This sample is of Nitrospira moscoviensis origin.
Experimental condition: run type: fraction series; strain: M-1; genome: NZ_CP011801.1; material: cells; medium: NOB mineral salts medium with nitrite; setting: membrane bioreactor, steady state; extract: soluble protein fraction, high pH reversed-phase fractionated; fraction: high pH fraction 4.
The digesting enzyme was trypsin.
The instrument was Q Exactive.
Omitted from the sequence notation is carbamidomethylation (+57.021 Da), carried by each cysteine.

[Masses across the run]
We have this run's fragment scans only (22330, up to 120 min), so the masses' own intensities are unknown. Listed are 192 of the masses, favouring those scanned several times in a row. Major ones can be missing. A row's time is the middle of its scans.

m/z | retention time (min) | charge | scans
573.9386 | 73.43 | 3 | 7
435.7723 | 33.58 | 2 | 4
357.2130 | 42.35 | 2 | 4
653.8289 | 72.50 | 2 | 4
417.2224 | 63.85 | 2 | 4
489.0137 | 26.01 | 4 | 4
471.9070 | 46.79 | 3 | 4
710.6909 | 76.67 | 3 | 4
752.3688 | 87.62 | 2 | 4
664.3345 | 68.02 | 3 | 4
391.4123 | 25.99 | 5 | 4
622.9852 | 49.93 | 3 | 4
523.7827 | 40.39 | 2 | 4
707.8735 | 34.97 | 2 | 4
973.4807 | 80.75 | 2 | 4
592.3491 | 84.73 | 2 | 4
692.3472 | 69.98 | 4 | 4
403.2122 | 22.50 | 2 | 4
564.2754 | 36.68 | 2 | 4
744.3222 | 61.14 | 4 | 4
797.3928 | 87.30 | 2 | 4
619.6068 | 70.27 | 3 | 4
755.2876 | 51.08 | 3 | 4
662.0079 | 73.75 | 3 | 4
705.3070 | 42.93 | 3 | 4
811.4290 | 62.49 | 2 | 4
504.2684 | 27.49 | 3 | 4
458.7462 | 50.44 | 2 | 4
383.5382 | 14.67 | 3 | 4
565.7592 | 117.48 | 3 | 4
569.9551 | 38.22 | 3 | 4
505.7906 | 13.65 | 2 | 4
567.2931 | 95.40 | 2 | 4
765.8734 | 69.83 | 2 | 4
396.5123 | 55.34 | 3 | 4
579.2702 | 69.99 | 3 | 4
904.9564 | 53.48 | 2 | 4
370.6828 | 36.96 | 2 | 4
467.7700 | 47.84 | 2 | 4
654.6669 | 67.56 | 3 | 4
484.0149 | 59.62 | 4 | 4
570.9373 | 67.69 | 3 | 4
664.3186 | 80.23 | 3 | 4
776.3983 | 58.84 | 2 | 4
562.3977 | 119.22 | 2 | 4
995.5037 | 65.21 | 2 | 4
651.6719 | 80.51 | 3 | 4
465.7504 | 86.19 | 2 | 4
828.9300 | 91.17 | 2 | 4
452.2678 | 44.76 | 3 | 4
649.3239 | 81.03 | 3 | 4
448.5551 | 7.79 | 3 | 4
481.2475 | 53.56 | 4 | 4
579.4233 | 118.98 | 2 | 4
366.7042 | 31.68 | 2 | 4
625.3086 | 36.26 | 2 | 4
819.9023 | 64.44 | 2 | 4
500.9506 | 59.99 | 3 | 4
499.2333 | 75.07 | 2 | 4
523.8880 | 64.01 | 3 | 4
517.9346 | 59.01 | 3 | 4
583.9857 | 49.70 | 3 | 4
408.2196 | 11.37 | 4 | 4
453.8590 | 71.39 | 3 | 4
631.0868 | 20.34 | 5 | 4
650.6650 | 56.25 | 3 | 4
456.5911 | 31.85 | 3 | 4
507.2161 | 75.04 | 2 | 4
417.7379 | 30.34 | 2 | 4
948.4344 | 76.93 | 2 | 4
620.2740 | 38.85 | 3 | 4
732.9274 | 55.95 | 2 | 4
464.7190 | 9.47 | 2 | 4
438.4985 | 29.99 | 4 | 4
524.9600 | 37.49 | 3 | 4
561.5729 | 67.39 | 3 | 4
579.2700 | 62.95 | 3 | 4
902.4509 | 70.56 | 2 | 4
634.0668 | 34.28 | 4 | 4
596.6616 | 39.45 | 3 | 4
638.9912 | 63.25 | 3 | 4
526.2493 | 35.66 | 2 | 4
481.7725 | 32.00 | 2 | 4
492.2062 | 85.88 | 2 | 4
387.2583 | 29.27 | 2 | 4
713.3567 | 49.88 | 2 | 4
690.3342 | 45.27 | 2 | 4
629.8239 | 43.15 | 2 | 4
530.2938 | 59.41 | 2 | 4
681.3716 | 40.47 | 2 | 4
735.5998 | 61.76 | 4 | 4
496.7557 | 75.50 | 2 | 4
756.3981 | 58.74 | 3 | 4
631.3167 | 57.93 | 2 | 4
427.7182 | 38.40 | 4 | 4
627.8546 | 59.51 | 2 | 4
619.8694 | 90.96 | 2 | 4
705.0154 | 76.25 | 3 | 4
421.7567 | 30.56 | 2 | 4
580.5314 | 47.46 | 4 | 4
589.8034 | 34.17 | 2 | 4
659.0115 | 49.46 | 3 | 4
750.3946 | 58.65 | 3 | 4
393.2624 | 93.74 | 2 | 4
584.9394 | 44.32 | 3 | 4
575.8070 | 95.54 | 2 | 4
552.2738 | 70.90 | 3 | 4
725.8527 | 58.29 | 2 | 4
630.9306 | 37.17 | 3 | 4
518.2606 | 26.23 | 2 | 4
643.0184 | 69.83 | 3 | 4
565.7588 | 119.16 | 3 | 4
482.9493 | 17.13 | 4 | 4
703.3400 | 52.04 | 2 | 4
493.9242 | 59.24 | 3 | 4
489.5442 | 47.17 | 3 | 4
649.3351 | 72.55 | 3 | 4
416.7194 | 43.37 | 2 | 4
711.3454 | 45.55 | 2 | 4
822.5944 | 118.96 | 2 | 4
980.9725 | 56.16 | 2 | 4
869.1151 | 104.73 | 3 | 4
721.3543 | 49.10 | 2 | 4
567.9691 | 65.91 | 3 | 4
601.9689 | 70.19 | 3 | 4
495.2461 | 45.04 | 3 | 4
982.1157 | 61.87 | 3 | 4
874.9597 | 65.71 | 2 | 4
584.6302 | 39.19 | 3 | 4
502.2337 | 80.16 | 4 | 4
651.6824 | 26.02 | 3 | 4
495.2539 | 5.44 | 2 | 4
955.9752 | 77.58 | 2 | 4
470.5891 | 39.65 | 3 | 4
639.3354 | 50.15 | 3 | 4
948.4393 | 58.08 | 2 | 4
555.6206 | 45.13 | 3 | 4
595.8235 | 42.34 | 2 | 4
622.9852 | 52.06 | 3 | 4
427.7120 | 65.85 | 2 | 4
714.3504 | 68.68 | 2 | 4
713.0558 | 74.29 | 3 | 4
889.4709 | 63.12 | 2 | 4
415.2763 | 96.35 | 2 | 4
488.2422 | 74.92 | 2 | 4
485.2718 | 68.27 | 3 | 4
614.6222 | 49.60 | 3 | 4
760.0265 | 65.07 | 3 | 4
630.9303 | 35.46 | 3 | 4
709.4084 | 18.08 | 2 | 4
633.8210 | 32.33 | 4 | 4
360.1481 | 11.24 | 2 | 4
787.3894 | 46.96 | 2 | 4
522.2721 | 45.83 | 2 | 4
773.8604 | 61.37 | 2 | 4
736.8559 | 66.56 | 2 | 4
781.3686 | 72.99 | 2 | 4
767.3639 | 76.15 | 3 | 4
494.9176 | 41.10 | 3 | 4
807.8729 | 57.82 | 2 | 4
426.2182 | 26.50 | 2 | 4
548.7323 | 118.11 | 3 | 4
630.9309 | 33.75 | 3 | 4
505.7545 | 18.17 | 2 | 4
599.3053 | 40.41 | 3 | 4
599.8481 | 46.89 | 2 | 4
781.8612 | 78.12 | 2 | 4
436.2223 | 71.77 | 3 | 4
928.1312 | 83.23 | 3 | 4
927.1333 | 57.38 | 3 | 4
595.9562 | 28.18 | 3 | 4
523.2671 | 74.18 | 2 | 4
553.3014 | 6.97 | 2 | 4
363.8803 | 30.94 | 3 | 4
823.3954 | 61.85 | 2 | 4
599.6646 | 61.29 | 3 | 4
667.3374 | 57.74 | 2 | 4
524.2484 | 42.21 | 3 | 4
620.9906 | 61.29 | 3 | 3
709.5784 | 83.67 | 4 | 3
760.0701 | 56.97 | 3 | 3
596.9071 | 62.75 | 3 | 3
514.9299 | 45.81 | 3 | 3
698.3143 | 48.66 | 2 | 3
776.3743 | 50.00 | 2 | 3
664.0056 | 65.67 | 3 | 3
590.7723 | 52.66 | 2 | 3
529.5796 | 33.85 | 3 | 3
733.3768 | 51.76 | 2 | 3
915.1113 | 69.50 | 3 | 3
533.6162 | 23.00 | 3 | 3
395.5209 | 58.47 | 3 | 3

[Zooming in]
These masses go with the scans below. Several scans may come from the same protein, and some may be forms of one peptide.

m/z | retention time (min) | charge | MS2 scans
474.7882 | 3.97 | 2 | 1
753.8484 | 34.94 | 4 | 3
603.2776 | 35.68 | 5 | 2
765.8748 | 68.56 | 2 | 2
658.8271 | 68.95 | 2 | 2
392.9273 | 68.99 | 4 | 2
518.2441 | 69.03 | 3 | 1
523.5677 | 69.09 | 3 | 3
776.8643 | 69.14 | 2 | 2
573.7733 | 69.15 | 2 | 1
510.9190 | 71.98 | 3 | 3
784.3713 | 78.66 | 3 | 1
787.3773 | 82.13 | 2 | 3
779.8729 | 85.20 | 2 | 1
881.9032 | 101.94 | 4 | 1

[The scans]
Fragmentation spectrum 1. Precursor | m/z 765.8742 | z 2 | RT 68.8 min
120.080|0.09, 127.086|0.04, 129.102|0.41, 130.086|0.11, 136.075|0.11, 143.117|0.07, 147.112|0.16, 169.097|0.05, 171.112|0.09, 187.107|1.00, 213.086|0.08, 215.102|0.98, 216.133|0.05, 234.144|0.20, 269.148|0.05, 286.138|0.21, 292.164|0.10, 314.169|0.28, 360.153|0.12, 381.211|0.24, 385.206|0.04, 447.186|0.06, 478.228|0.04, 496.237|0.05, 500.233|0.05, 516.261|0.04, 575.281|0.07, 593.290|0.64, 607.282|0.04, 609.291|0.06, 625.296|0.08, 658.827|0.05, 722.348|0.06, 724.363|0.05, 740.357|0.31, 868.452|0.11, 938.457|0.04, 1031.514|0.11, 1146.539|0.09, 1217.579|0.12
Peak assignments: y1 147.112, y2 234.144, y3 381.211, y4 496.237, y5 593.290, y6 740.357, y7 868.452, y8 1031.514, y8 2+ 516.261, y9 1146.539, y10 1217.579, y10 2+ 609.291, y11 2+ 658.827, b2 215.102, b3 314.169, b4 385.206, b5 500.233, b8 938.457, y1-H2O 129.102, y1-NH3 130.086, y2-H2O 216.133, y4-H2O 478.228, y5-H2O 575.281, y6-H2O 722.348, a2 187.107, internal VA-CO 143.117, internal VA 171.112, internal PD 213.086, internal VAD 286.138, internal YK 292.164, internal FPD 360.153, internal PDFS 447.186, immonium F 120.080, immonium Y 136.075
Match: DVVADYKFPDFSK (99%)
Source protein: Putative Nitrite oxidoreductase, alpha subunit (NITMOv2_4538, A0A0K2GJY5)

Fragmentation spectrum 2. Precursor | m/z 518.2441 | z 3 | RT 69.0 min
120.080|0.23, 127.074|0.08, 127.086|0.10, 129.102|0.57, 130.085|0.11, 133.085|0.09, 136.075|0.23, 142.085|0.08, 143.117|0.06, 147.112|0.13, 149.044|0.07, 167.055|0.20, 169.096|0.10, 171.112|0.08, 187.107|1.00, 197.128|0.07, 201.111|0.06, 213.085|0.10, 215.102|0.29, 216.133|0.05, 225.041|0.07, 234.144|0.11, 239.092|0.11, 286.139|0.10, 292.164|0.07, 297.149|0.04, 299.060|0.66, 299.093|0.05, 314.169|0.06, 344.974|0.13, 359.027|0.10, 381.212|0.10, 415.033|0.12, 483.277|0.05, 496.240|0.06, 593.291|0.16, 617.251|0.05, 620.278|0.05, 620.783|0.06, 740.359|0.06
Relative to scan 1, the neutral mass is about 21.98 Da heavier. The peaks in common include that scan's b2, b3, y1, y2, y3, y4, y5 and y6. Moved by the same mass, divided by the ion's charge: scan 1's y10 2+ to 620.278.
Peak assignments: y1 147.112, y2 234.144, y3 381.212, y4 496.240, y5 593.291, y5 2+ 297.149, y6 740.359, y10 2+ 620.278, b2 215.102, b3 314.169, y1-H2O 129.102, y1-NH3 130.085, y2-H2O 216.133, a2 187.107, internal VA-CO 143.117, internal VA 171.112, internal PD 213.085, internal YK 292.164, immonium F 120.080, immonium Y 136.075, y10 2+ 13C 620.783
Match: DVVADYKFPDFSK with a sodium ion in place of a proton (+21.982 Da) (unlocalised) (90%)
Source protein: Putative Nitrite oxidoreductase, alpha subunit (NITMOv2_4538, A0A0K2GJY5)

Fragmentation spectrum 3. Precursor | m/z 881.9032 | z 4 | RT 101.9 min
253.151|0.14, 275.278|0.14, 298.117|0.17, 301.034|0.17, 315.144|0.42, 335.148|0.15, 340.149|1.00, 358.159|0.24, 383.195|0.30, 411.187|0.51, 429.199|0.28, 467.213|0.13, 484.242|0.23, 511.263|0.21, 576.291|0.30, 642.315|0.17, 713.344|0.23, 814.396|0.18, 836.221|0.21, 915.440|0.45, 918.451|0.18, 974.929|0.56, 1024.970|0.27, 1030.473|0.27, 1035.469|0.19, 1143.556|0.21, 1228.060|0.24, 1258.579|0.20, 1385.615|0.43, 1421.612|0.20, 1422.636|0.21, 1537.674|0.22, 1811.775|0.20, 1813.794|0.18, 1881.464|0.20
Peak assignments: y2 335.148, y4 576.291, y5 713.344, y6 814.396, y7 915.440, y8 1030.473, y9 1143.556, y10 1258.579, y14 1811.775, y15 2+ 974.929, y19 2+ 1228.060, b3 358.159, b4 429.199, b3-H2O 340.149, b4-H2O 411.187, internal WQ 315.144, internal PVWQ 511.263
Match: EIDAMPVWQMYLVHFQDYDLDTTHQICR (90%)
Source protein: Putative Nitrite oxidoreductase, alpha subunit (NITMOv2_4538, A0A0K2GJY5)

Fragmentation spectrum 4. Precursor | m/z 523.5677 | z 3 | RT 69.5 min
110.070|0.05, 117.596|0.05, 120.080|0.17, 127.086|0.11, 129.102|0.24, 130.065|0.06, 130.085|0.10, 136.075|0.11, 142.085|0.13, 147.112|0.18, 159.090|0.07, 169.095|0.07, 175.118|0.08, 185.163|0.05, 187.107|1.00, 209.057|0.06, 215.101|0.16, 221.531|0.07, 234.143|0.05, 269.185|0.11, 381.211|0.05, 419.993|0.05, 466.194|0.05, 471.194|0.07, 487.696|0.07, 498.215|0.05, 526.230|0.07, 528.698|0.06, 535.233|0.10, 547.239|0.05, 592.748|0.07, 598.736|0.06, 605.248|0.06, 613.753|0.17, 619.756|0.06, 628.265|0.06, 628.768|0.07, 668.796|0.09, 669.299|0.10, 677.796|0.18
Against scan 1, the neutral mass is about 37.95 Da heavier. Shared peaks include that scan's b2, y1, y2 and y3. Shifted by that mass, divided by the ion's charge: scan 1's y8 2+ to 535.233, y10 2+ to 628.265, y11 2+ to 677.796.
Peak assignments: y1 147.112, y2 234.143, y3 381.211, y8 2+ 535.233, y9 2+ 592.748, y10 2+ 628.265, y11 2+ 677.796, b2 215.101, y1-H2O 129.102, y1-NH3 130.085, y8-H2O 2+ 526.230, y10-NH3 2+ 619.756, y11-H2O 2+ 668.796, a2 187.107, immonium F 120.080, immonium Y 136.075, y10 2+ 13C 628.768, y11-H2O 2+ 13C 669.299
Match: DVVADYKFPDFSK plus a calcium ion in place of two protons (+37.947 Da), site not determined (90%)
Source protein: Putative Nitrite oxidoreductase, alpha subunit (NITMOv2_4538, A0A0K2GJY5)

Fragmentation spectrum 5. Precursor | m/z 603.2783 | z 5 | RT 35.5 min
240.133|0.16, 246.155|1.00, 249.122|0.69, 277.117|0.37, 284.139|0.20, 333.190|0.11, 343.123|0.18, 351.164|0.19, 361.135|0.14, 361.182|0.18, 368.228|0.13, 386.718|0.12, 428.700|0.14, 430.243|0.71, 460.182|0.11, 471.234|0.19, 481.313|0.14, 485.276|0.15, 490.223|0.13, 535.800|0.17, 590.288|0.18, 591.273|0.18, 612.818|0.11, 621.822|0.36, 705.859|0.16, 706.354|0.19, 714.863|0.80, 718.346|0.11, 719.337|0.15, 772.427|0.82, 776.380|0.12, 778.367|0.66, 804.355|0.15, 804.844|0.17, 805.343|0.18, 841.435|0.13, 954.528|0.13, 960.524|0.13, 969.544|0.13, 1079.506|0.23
Peak assignments: y2 246.155, y3 361.182, y4 490.223, y5 591.273, y6 719.337, y7 2+ 428.700, y21 3+ 804.355, b4 361.135, b9 841.435, b10 954.528, y6-H2O 2+ 351.164, b4-H2O 343.123, internal PAA 240.133, internal KPAA 368.228
Match: DSGTIKPAAIHNGEGTCHYFHQTEN[+0.9840]AR (90%)
Source protein: Putative Nitrite oxidoreductase, alpha subunit (NITMOv2_4538, A0A0K2GJY5)

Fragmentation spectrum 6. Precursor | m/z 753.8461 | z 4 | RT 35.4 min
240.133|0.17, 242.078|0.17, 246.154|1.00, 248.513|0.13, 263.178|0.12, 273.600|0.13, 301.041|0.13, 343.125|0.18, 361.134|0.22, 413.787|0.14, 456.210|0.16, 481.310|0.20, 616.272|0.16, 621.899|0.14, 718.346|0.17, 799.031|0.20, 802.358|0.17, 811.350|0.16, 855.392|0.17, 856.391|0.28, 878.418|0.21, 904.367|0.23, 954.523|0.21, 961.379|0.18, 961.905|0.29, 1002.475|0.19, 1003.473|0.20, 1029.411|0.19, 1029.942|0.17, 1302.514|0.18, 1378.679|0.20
Same neutral mass as scan 5, in a different charge state and at about the same time. Recurring here: scan 5's b4, b10 and y2.
Peak assignments: y2 246.154, y7 856.391, y8 1003.473, y13 2+ 811.350, y15 2+ 904.367, y16 2+ 961.379, y17 2+ 1029.942, b4 361.134, b10 954.523, b17 2+ 855.392, b3-H2O 242.078, b4-H2O 343.125, b5-H2O 456.210, internal PAA 240.133
Match: DSGTIKPAAIHNGEGTCHYFHQTEN[+0.9840]AR (60%) or DSGTIKPAAIHN[+0.9840]GEGTCHYFHQTENAR (20%) or DSGTIKPAAIHNGEGTCHYFHQTENAR picked at isotope +1 (10%)
Source protein: Putative Nitrite oxidoreductase, alpha subunit (NITMOv2_4538, A0A0K2GJY5)

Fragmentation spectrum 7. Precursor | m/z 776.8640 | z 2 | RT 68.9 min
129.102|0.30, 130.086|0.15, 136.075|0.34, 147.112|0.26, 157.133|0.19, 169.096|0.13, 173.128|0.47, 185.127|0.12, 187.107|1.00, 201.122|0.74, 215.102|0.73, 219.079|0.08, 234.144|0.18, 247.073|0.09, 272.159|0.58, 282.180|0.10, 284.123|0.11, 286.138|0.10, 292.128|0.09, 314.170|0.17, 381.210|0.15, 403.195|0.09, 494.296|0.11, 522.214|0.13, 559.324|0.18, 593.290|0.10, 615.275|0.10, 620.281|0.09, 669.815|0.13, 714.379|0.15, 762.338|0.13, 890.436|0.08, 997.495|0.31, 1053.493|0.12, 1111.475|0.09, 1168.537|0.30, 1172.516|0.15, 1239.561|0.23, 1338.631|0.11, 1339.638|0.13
Same neutral mass as scan 2, in a different charge state and at about the same time. A modification may sit on another residue here, which would move the fragments between the two sites. Shared peaks include scan 2's b2, b3, y1, y2, y3 and y10 2+.
Peak assignments: y1 147.112, y2 234.144, y3 381.210, y5 615.275, y6 762.338, y7 890.436, y8 1053.493, y9 1168.537, y10 1239.561, y10 2+ 620.281, y11 1338.631, y11 2+ 669.815, b2 215.102, b3 314.170, b10 1172.516, y1-H2O 129.102, y1-NH3 130.086, a2 187.107, internal VAD 286.138, immonium Y 136.075, y11 13C 1339.638
Match: DVVADYKFPDFSK, carrying a sodium ion in place of a proton (+21.982 Da) at an undetermined site (90%)
Source protein: Putative Nitrite oxidoreductase, alpha subunit (NITMOv2_4538, A0A0K2GJY5)

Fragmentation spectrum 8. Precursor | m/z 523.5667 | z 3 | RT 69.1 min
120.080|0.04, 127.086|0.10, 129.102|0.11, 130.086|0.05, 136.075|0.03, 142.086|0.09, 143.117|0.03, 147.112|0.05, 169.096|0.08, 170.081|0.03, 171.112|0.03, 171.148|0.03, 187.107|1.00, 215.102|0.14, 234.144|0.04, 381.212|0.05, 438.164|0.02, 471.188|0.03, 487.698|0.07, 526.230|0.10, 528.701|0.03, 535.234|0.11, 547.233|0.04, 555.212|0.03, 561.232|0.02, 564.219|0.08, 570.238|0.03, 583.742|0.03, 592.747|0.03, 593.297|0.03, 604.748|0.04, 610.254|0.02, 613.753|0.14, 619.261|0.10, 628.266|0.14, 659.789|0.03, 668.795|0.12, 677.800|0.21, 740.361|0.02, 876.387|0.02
The same precursor as scan 4 and at about the same time. A modification may sit on another residue here, which would move the fragments between the two sites. The peaks in common include that scan's b2, y1, y2, y3, y9 2+, y10 2+ and y11 2+.
Peak assignments: y1 147.112, y2 234.144, y3 381.212, y6 740.361, y9 2+ 592.747, y10 2+ 628.266, y11 2+ 677.800, b2 215.102, y1-H2O 129.102, y1-NH3 130.086, y9-H2O 2+ 583.742, y10-H2O 2+ 619.261, y11-H2O 2+ 668.795, a2 187.107, internal VA-CO 143.117, internal VA 171.112, immonium F 120.080, immonium Y 136.075
Match: DVVADYKFPDFSK + a calcium ion in place of two protons (+37.947 Da) (site open) (90%)
Source protein: Putative Nitrite oxidoreductase, alpha subunit (NITMOv2_4538, A0A0K2GJY5)

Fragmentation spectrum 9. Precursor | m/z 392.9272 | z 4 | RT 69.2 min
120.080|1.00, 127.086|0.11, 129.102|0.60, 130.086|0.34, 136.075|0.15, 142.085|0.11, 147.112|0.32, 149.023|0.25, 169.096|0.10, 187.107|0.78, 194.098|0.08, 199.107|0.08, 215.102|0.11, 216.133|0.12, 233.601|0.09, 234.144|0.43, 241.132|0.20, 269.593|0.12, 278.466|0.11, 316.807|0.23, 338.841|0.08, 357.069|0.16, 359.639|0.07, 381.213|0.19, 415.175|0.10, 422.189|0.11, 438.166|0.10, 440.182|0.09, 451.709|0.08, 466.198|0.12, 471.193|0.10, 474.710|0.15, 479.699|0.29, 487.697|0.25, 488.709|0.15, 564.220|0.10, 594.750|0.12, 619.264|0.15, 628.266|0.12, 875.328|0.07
The same neutral mass as scan 8, at another charge and at about the same time. Shared peaks include that scan's b2, y1, y2, y3 and y10 2+.
Peak assignments: y1 147.112, y2 234.144, y3 381.213, y10 2+ 628.266, b2 215.102, b7 2+ 415.175, b8 2+ 488.709, b10 2+ 594.750, y1-H2O 129.102, y1-NH3 130.086, y2-H2O 216.133, y10-H2O 2+ 619.264, b8-H2O 2+ 479.699, a2 187.107, immonium F 120.080, immonium Y 136.075
Match: DVVADYKFPDFSK + a calcium ion in place of two protons (+37.947 Da) (site open) (90%)
Source protein: Putative Nitrite oxidoreductase, alpha subunit (NITMOv2_4538, A0A0K2GJY5)

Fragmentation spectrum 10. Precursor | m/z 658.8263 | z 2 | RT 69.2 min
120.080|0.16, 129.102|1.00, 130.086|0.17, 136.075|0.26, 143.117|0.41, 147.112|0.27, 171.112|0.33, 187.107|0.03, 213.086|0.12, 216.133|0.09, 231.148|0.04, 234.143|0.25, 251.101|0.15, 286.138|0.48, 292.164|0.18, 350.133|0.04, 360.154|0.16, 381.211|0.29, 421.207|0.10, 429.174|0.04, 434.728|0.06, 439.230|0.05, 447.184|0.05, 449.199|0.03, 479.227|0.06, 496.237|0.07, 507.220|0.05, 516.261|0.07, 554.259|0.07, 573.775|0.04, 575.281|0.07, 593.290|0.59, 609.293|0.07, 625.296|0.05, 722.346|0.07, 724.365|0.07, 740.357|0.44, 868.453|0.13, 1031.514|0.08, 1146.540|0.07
Relative to scan 1, the neutral mass is about 214.10 Da lighter. Recurring here: that scan's y4, y5, y6, y7, y8, y8 2+, y9 and y10 2+. Moved by the same mass: scan 1's b4 to 171.112 (b2 here), b5 to 286.138 (b3 here), b8 to 724.365 (b6 here).
Peak assignments: y1 147.112, y2 234.143, y3 381.211, y4 496.237, y5 593.290, y6 740.357, y7 868.453, y7 2+ 434.728, y8 1031.514, y8 2+ 516.261, y9 1146.540, y9 2+ 573.775, y10 2+ 609.293, b2 171.112, b3 286.138, b4 449.199, b6 724.365, y1-H2O 129.102, y1-NH3 130.086, y2-H2O 216.133, y5-H2O 575.281, y6-H2O 722.346, a2 143.117, a4 421.207, internal PD 213.086, internal YK 292.164, internal ADY 350.133, internal FPD 360.154, internal YKF 439.230, internal PDFS 447.184, internal FPDF 507.220, internal DYKF 554.259, immonium F 120.080, immonium Y 136.075
Match: VADYKFPDFSK (99%)
Source protein: Putative Nitrite oxidoreductase, alpha subunit (NITMOv2_4538, A0A0K2GJY5)

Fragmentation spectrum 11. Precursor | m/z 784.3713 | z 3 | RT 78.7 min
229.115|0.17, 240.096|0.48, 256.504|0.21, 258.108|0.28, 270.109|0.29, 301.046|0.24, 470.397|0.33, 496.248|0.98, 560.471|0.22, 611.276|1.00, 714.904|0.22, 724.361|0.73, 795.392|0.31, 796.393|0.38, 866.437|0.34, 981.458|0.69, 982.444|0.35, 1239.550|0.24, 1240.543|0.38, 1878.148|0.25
Peak assignments: y4 496.248, y5 611.276, y6 724.361, y7 795.392, y8 866.437, y9 981.458, b2 258.108, b2-H2O 240.096, b8-NH3 982.444, b11-H2O 1239.550, b11-NH3 1240.543, internal ID 229.115
Match: EQVGWHYVNSGIDAALN[+0.9840]GTYR (90%)
Source protein: Putative Nitrite oxidoreductase, alpha subunit (NITMOv2_4538, A0A0K2GJY5)

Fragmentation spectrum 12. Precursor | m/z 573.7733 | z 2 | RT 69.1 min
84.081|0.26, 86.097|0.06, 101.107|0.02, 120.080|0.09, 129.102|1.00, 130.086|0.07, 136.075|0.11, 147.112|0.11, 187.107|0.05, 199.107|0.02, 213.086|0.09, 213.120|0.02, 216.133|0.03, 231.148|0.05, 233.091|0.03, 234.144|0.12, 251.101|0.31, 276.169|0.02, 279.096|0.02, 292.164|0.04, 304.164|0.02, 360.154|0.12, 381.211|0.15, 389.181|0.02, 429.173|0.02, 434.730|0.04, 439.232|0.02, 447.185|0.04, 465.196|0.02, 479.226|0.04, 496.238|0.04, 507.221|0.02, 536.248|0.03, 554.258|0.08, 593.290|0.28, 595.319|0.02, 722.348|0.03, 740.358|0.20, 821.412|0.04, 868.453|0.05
Relative to scan 10, this peptide measures about 170.11 Da lighter. The peaks in common include scan 10's y1, y2, y3, y4, y5, y6, y7 and y7 2+. Shifted by that mass: that scan's b4 to 279.096 (b2 here), b6 to 554.258 (b4 here).
Peak assignments: y1 147.112, y2 234.144, y3 381.211, y4 496.238, y5 593.290, y6 740.358, y7 868.453, y7 2+ 434.730, b2 279.096, b4 554.258, y1-H2O 129.102, y1-NH3 130.086, y2-H2O 216.133, y6-H2O 722.348, b3-H2O 389.181, b4-H2O 536.248, a2 251.101, internal PD 213.086, internal KF 276.169, internal YK 292.164, internal FPD 360.154, internal YKF 439.232, internal PDFS 447.185, internal FPDF 507.221, immonium K-NH3 84.081, immonium K 101.107, immonium F 120.080, immonium Y 136.075
Match: DYKFPDFSK (99%)
Source protein: Putative Nitrite oxidoreductase, alpha subunit (NITMOv2_4538, A0A0K2GJY5)

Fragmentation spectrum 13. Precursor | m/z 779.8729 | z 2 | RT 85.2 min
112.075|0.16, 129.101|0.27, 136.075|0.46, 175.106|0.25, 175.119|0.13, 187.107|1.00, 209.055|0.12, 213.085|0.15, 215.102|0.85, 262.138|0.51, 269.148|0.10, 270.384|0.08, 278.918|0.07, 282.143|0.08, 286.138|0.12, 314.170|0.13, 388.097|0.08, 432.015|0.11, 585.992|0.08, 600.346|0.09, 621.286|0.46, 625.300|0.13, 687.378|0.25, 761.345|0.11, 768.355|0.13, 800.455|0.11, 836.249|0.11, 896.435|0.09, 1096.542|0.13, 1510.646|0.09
Compared with scan 1, the neutral mass is about 28.00 Da heavier. Shared peaks include scan 1's b2 and b3. Shifted by that mass: scan 1's y1 to 175.106, y2 to 262.138, y5 to 621.286, y6 to 768.355, y7 to 896.435.
Peak assignments: y1 175.106, y2 262.138, y5 621.286, y6 768.355, y7 896.435, b2 215.102, b3 314.170, a2 187.107, internal PD 213.085, internal VAD 286.138, immonium Y 136.075
Match: DVVADYKFPDFSK[+27.9949] (60%) or DVVADYKFPDFS[+27.9949]K (25%)
These differ only in where the modification sits.
Source protein: Putative Nitrite oxidoreductase, alpha subunit (NITMOv2_4538, A0A0K2GJY5)

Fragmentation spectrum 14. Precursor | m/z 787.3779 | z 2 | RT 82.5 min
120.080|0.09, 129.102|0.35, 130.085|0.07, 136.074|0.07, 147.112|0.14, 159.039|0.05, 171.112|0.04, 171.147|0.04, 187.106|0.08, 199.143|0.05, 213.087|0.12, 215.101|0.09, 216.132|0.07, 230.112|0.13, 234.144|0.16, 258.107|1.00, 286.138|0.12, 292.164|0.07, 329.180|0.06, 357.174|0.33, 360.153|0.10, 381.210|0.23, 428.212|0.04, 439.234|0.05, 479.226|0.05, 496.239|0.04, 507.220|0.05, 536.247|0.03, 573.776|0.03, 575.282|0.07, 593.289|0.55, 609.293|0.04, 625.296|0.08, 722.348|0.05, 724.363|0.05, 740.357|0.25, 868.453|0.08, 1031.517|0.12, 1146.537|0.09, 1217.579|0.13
Against scan 1, this peptide measures about 43.01 Da heavier. The peaks in common include scan 1's y4, y5, y6, y7, y8, y9, y10 and y10 2+. Moved by the same mass: that scan's b2 to 258.107, b3 to 357.174, b4 to 428.212.
Peak assignments: y1 147.112, y2 234.144, y3 381.210, y4 496.239, y5 593.289, y6 740.357, y7 868.453, y8 1031.517, y9 1146.537, y9 2+ 573.776, y10 1217.579, y10 2+ 609.293, b1 159.039, b2 258.107, b3 357.174, b4 428.212, y1-H2O 129.102, y1-NH3 130.085, y2-H2O 216.132, y5-H2O 575.282, y6-H2O 722.348, a2 230.112, a3 329.180, internal VA 171.112, internal VV-CO 171.147, internal VV 199.143, internal PD 213.087, internal VAD 286.138, internal YK 292.164, internal FPD 360.153, internal YKF 439.234, internal FPDF 507.220, immonium F 120.080, immonium Y 136.074
Match: [+43.0058]-DVVADYKFPDFSK (90%)
Source protein: Putative Nitrite oxidoreductase, alpha subunit (NITMOv2_4538, A0A0K2GJY5)

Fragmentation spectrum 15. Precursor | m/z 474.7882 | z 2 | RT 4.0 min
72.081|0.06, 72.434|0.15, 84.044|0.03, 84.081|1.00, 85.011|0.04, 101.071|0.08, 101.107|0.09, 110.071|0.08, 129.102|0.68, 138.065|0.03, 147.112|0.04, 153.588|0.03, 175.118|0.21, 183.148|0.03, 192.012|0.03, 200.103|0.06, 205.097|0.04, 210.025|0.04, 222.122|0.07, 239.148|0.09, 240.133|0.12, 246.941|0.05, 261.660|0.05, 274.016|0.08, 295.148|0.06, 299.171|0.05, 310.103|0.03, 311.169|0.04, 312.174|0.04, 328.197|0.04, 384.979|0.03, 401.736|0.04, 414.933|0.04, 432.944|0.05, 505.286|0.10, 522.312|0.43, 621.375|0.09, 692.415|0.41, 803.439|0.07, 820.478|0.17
Peak assignments: y1 175.118, y2 312.174, y4 522.312, y4 2+ 261.660, y5 621.375, y6 692.415, y7 820.478, b3 328.197, y2-NH3 295.148, y4-NH3 505.286, y7-NH3 803.439, b2-H2O 239.148, b2-NH3 240.133, b3-NH3 311.169, a1 101.107, internal QA 200.103, internal QAV 299.171, immonium V 72.081, immonium Q-NH3 84.044, immonium K-NH3 84.081, immonium Q 101.071, immonium H 110.071
Match: KQAVPLHR (99%)
Source protein: Putative Nitrite oxidoreductase, alpha subunit (NITMOv2_4538, A0A0K2GJY5)

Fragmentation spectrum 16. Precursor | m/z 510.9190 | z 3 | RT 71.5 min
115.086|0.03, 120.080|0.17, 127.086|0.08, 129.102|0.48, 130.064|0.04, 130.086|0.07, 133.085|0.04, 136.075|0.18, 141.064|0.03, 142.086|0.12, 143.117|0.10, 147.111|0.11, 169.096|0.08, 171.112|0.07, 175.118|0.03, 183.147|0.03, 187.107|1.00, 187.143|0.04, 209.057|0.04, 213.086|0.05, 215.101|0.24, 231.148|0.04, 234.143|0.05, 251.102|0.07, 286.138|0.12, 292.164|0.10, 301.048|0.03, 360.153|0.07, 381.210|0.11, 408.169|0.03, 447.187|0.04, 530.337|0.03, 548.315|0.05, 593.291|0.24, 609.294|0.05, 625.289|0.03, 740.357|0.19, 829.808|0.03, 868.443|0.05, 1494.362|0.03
Same neutral mass as scan 1, at another charge, but 3 min later. Shared peaks include scan 1's b2, y1, y2, y3, y5, y6, y7 and y10 2+.
Peak assignments: y1 147.111, y2 234.143, y3 381.210, y5 593.291, y6 740.357, y7 868.443, y10 2+ 609.294, b2 215.101, y1-H2O 129.102, y1-NH3 130.086, a2 187.107, internal VA-CO 143.117, internal VA 171.112, internal PD 213.086, internal VAD 286.138, internal YK 292.164, internal FPD 360.153, internal PDFS 447.187, immonium F 120.080, immonium Y 136.075
Match: DVVADYKFPDFSK (99%)
Source protein: Putative Nitrite oxidoreductase, alpha subunit (NITMOv2_4538, A0A0K2GJY5)

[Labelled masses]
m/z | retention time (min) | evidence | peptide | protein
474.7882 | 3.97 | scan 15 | KQAVPLHR | Putative Nitrite oxidoreductase, alpha subunit (A0A0K2GJY5)
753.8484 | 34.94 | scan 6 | DSGTIKPAAIHNGEGTCHYFHQTEN[+0.9840]AR (modification uncertain) | Putative Nitrite oxidoreductase, alpha subunit (A0A0K2GJY5)
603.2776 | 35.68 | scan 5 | DSGTIKPAAIHNGEGTCHYFHQTEN[+0.9840]AR | Putative Nitrite oxidoreductase, alpha subunit (A0A0K2GJY5)
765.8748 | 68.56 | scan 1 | DVVADYKFPDFSK | Putative Nitrite oxidoreductase, alpha subunit (A0A0K2GJY5)
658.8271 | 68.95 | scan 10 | VADYKFPDFSK | Putative Nitrite oxidoreductase, alpha subunit (A0A0K2GJY5)
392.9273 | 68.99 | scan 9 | DVVADYKFPDFSK plus a calcium ion in place of two protons (+37.947 Da), site not determined | Putative Nitrite oxidoreductase, alpha subunit (A0A0K2GJY5)
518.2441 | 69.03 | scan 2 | DVVADYKFPDFSK and a sodium ion in place of a proton (+21.982 Da), position not fixed by the fragments | Putative Nitrite oxidoreductase, alpha subunit (A0A0K2GJY5)
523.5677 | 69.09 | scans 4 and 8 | DVVADYKFPDFSK and a calcium ion in place of two protons (+37.947 Da), position not fixed by the fragments | Putative Nitrite oxidoreductase, alpha subunit (A0A0K2GJY5)
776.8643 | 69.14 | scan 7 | DVVADYKFPDFSK, carrying a sodium ion in place of a proton (+21.982 Da) at an undetermined site | Putative Nitrite oxidoreductase, alpha subunit (A0A0K2GJY5)
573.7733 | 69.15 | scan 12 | DYKFPDFSK | Putative Nitrite oxidoreductase, alpha subunit (A0A0K2GJY5)
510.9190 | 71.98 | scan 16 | DVVADYKFPDFSK | Putative Nitrite oxidoreductase, alpha subunit (A0A0K2GJY5)
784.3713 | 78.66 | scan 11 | EQVGWHYVNSGIDAALN[+0.9840]GTYR | Putative Nitrite oxidoreductase, alpha subunit (A0A0K2GJY5)
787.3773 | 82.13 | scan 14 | [+43.0058]-DVVADYKFPDFSK | Putative Nitrite oxidoreductase, alpha subunit (A0A0K2GJY5)
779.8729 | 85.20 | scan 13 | DVVADYKFPDFSK[+27.9949] (site uncertain) | Putative Nitrite oxidoreductase, alpha subunit (A0A0K2GJY5)
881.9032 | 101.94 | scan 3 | EIDAMPVWQMYLVHFQDYDLDTTHQICR | Putative Nitrite oxidoreductase, alpha subunit (A0A0K2GJY5)

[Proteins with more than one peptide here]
- Scans 1, 2, 3, 4, 5, 6, 7, 8, 9, 10, 11, 12, 13, 14, 15 and 16: 7 peptides of Putative Nitrite oxidoreductase, alpha subunit (NITMOv2_4538, A0A0K2GJY5). These scans cover residues 400-412, 440-468, 476-503 and 515-541 of its 1145 residues.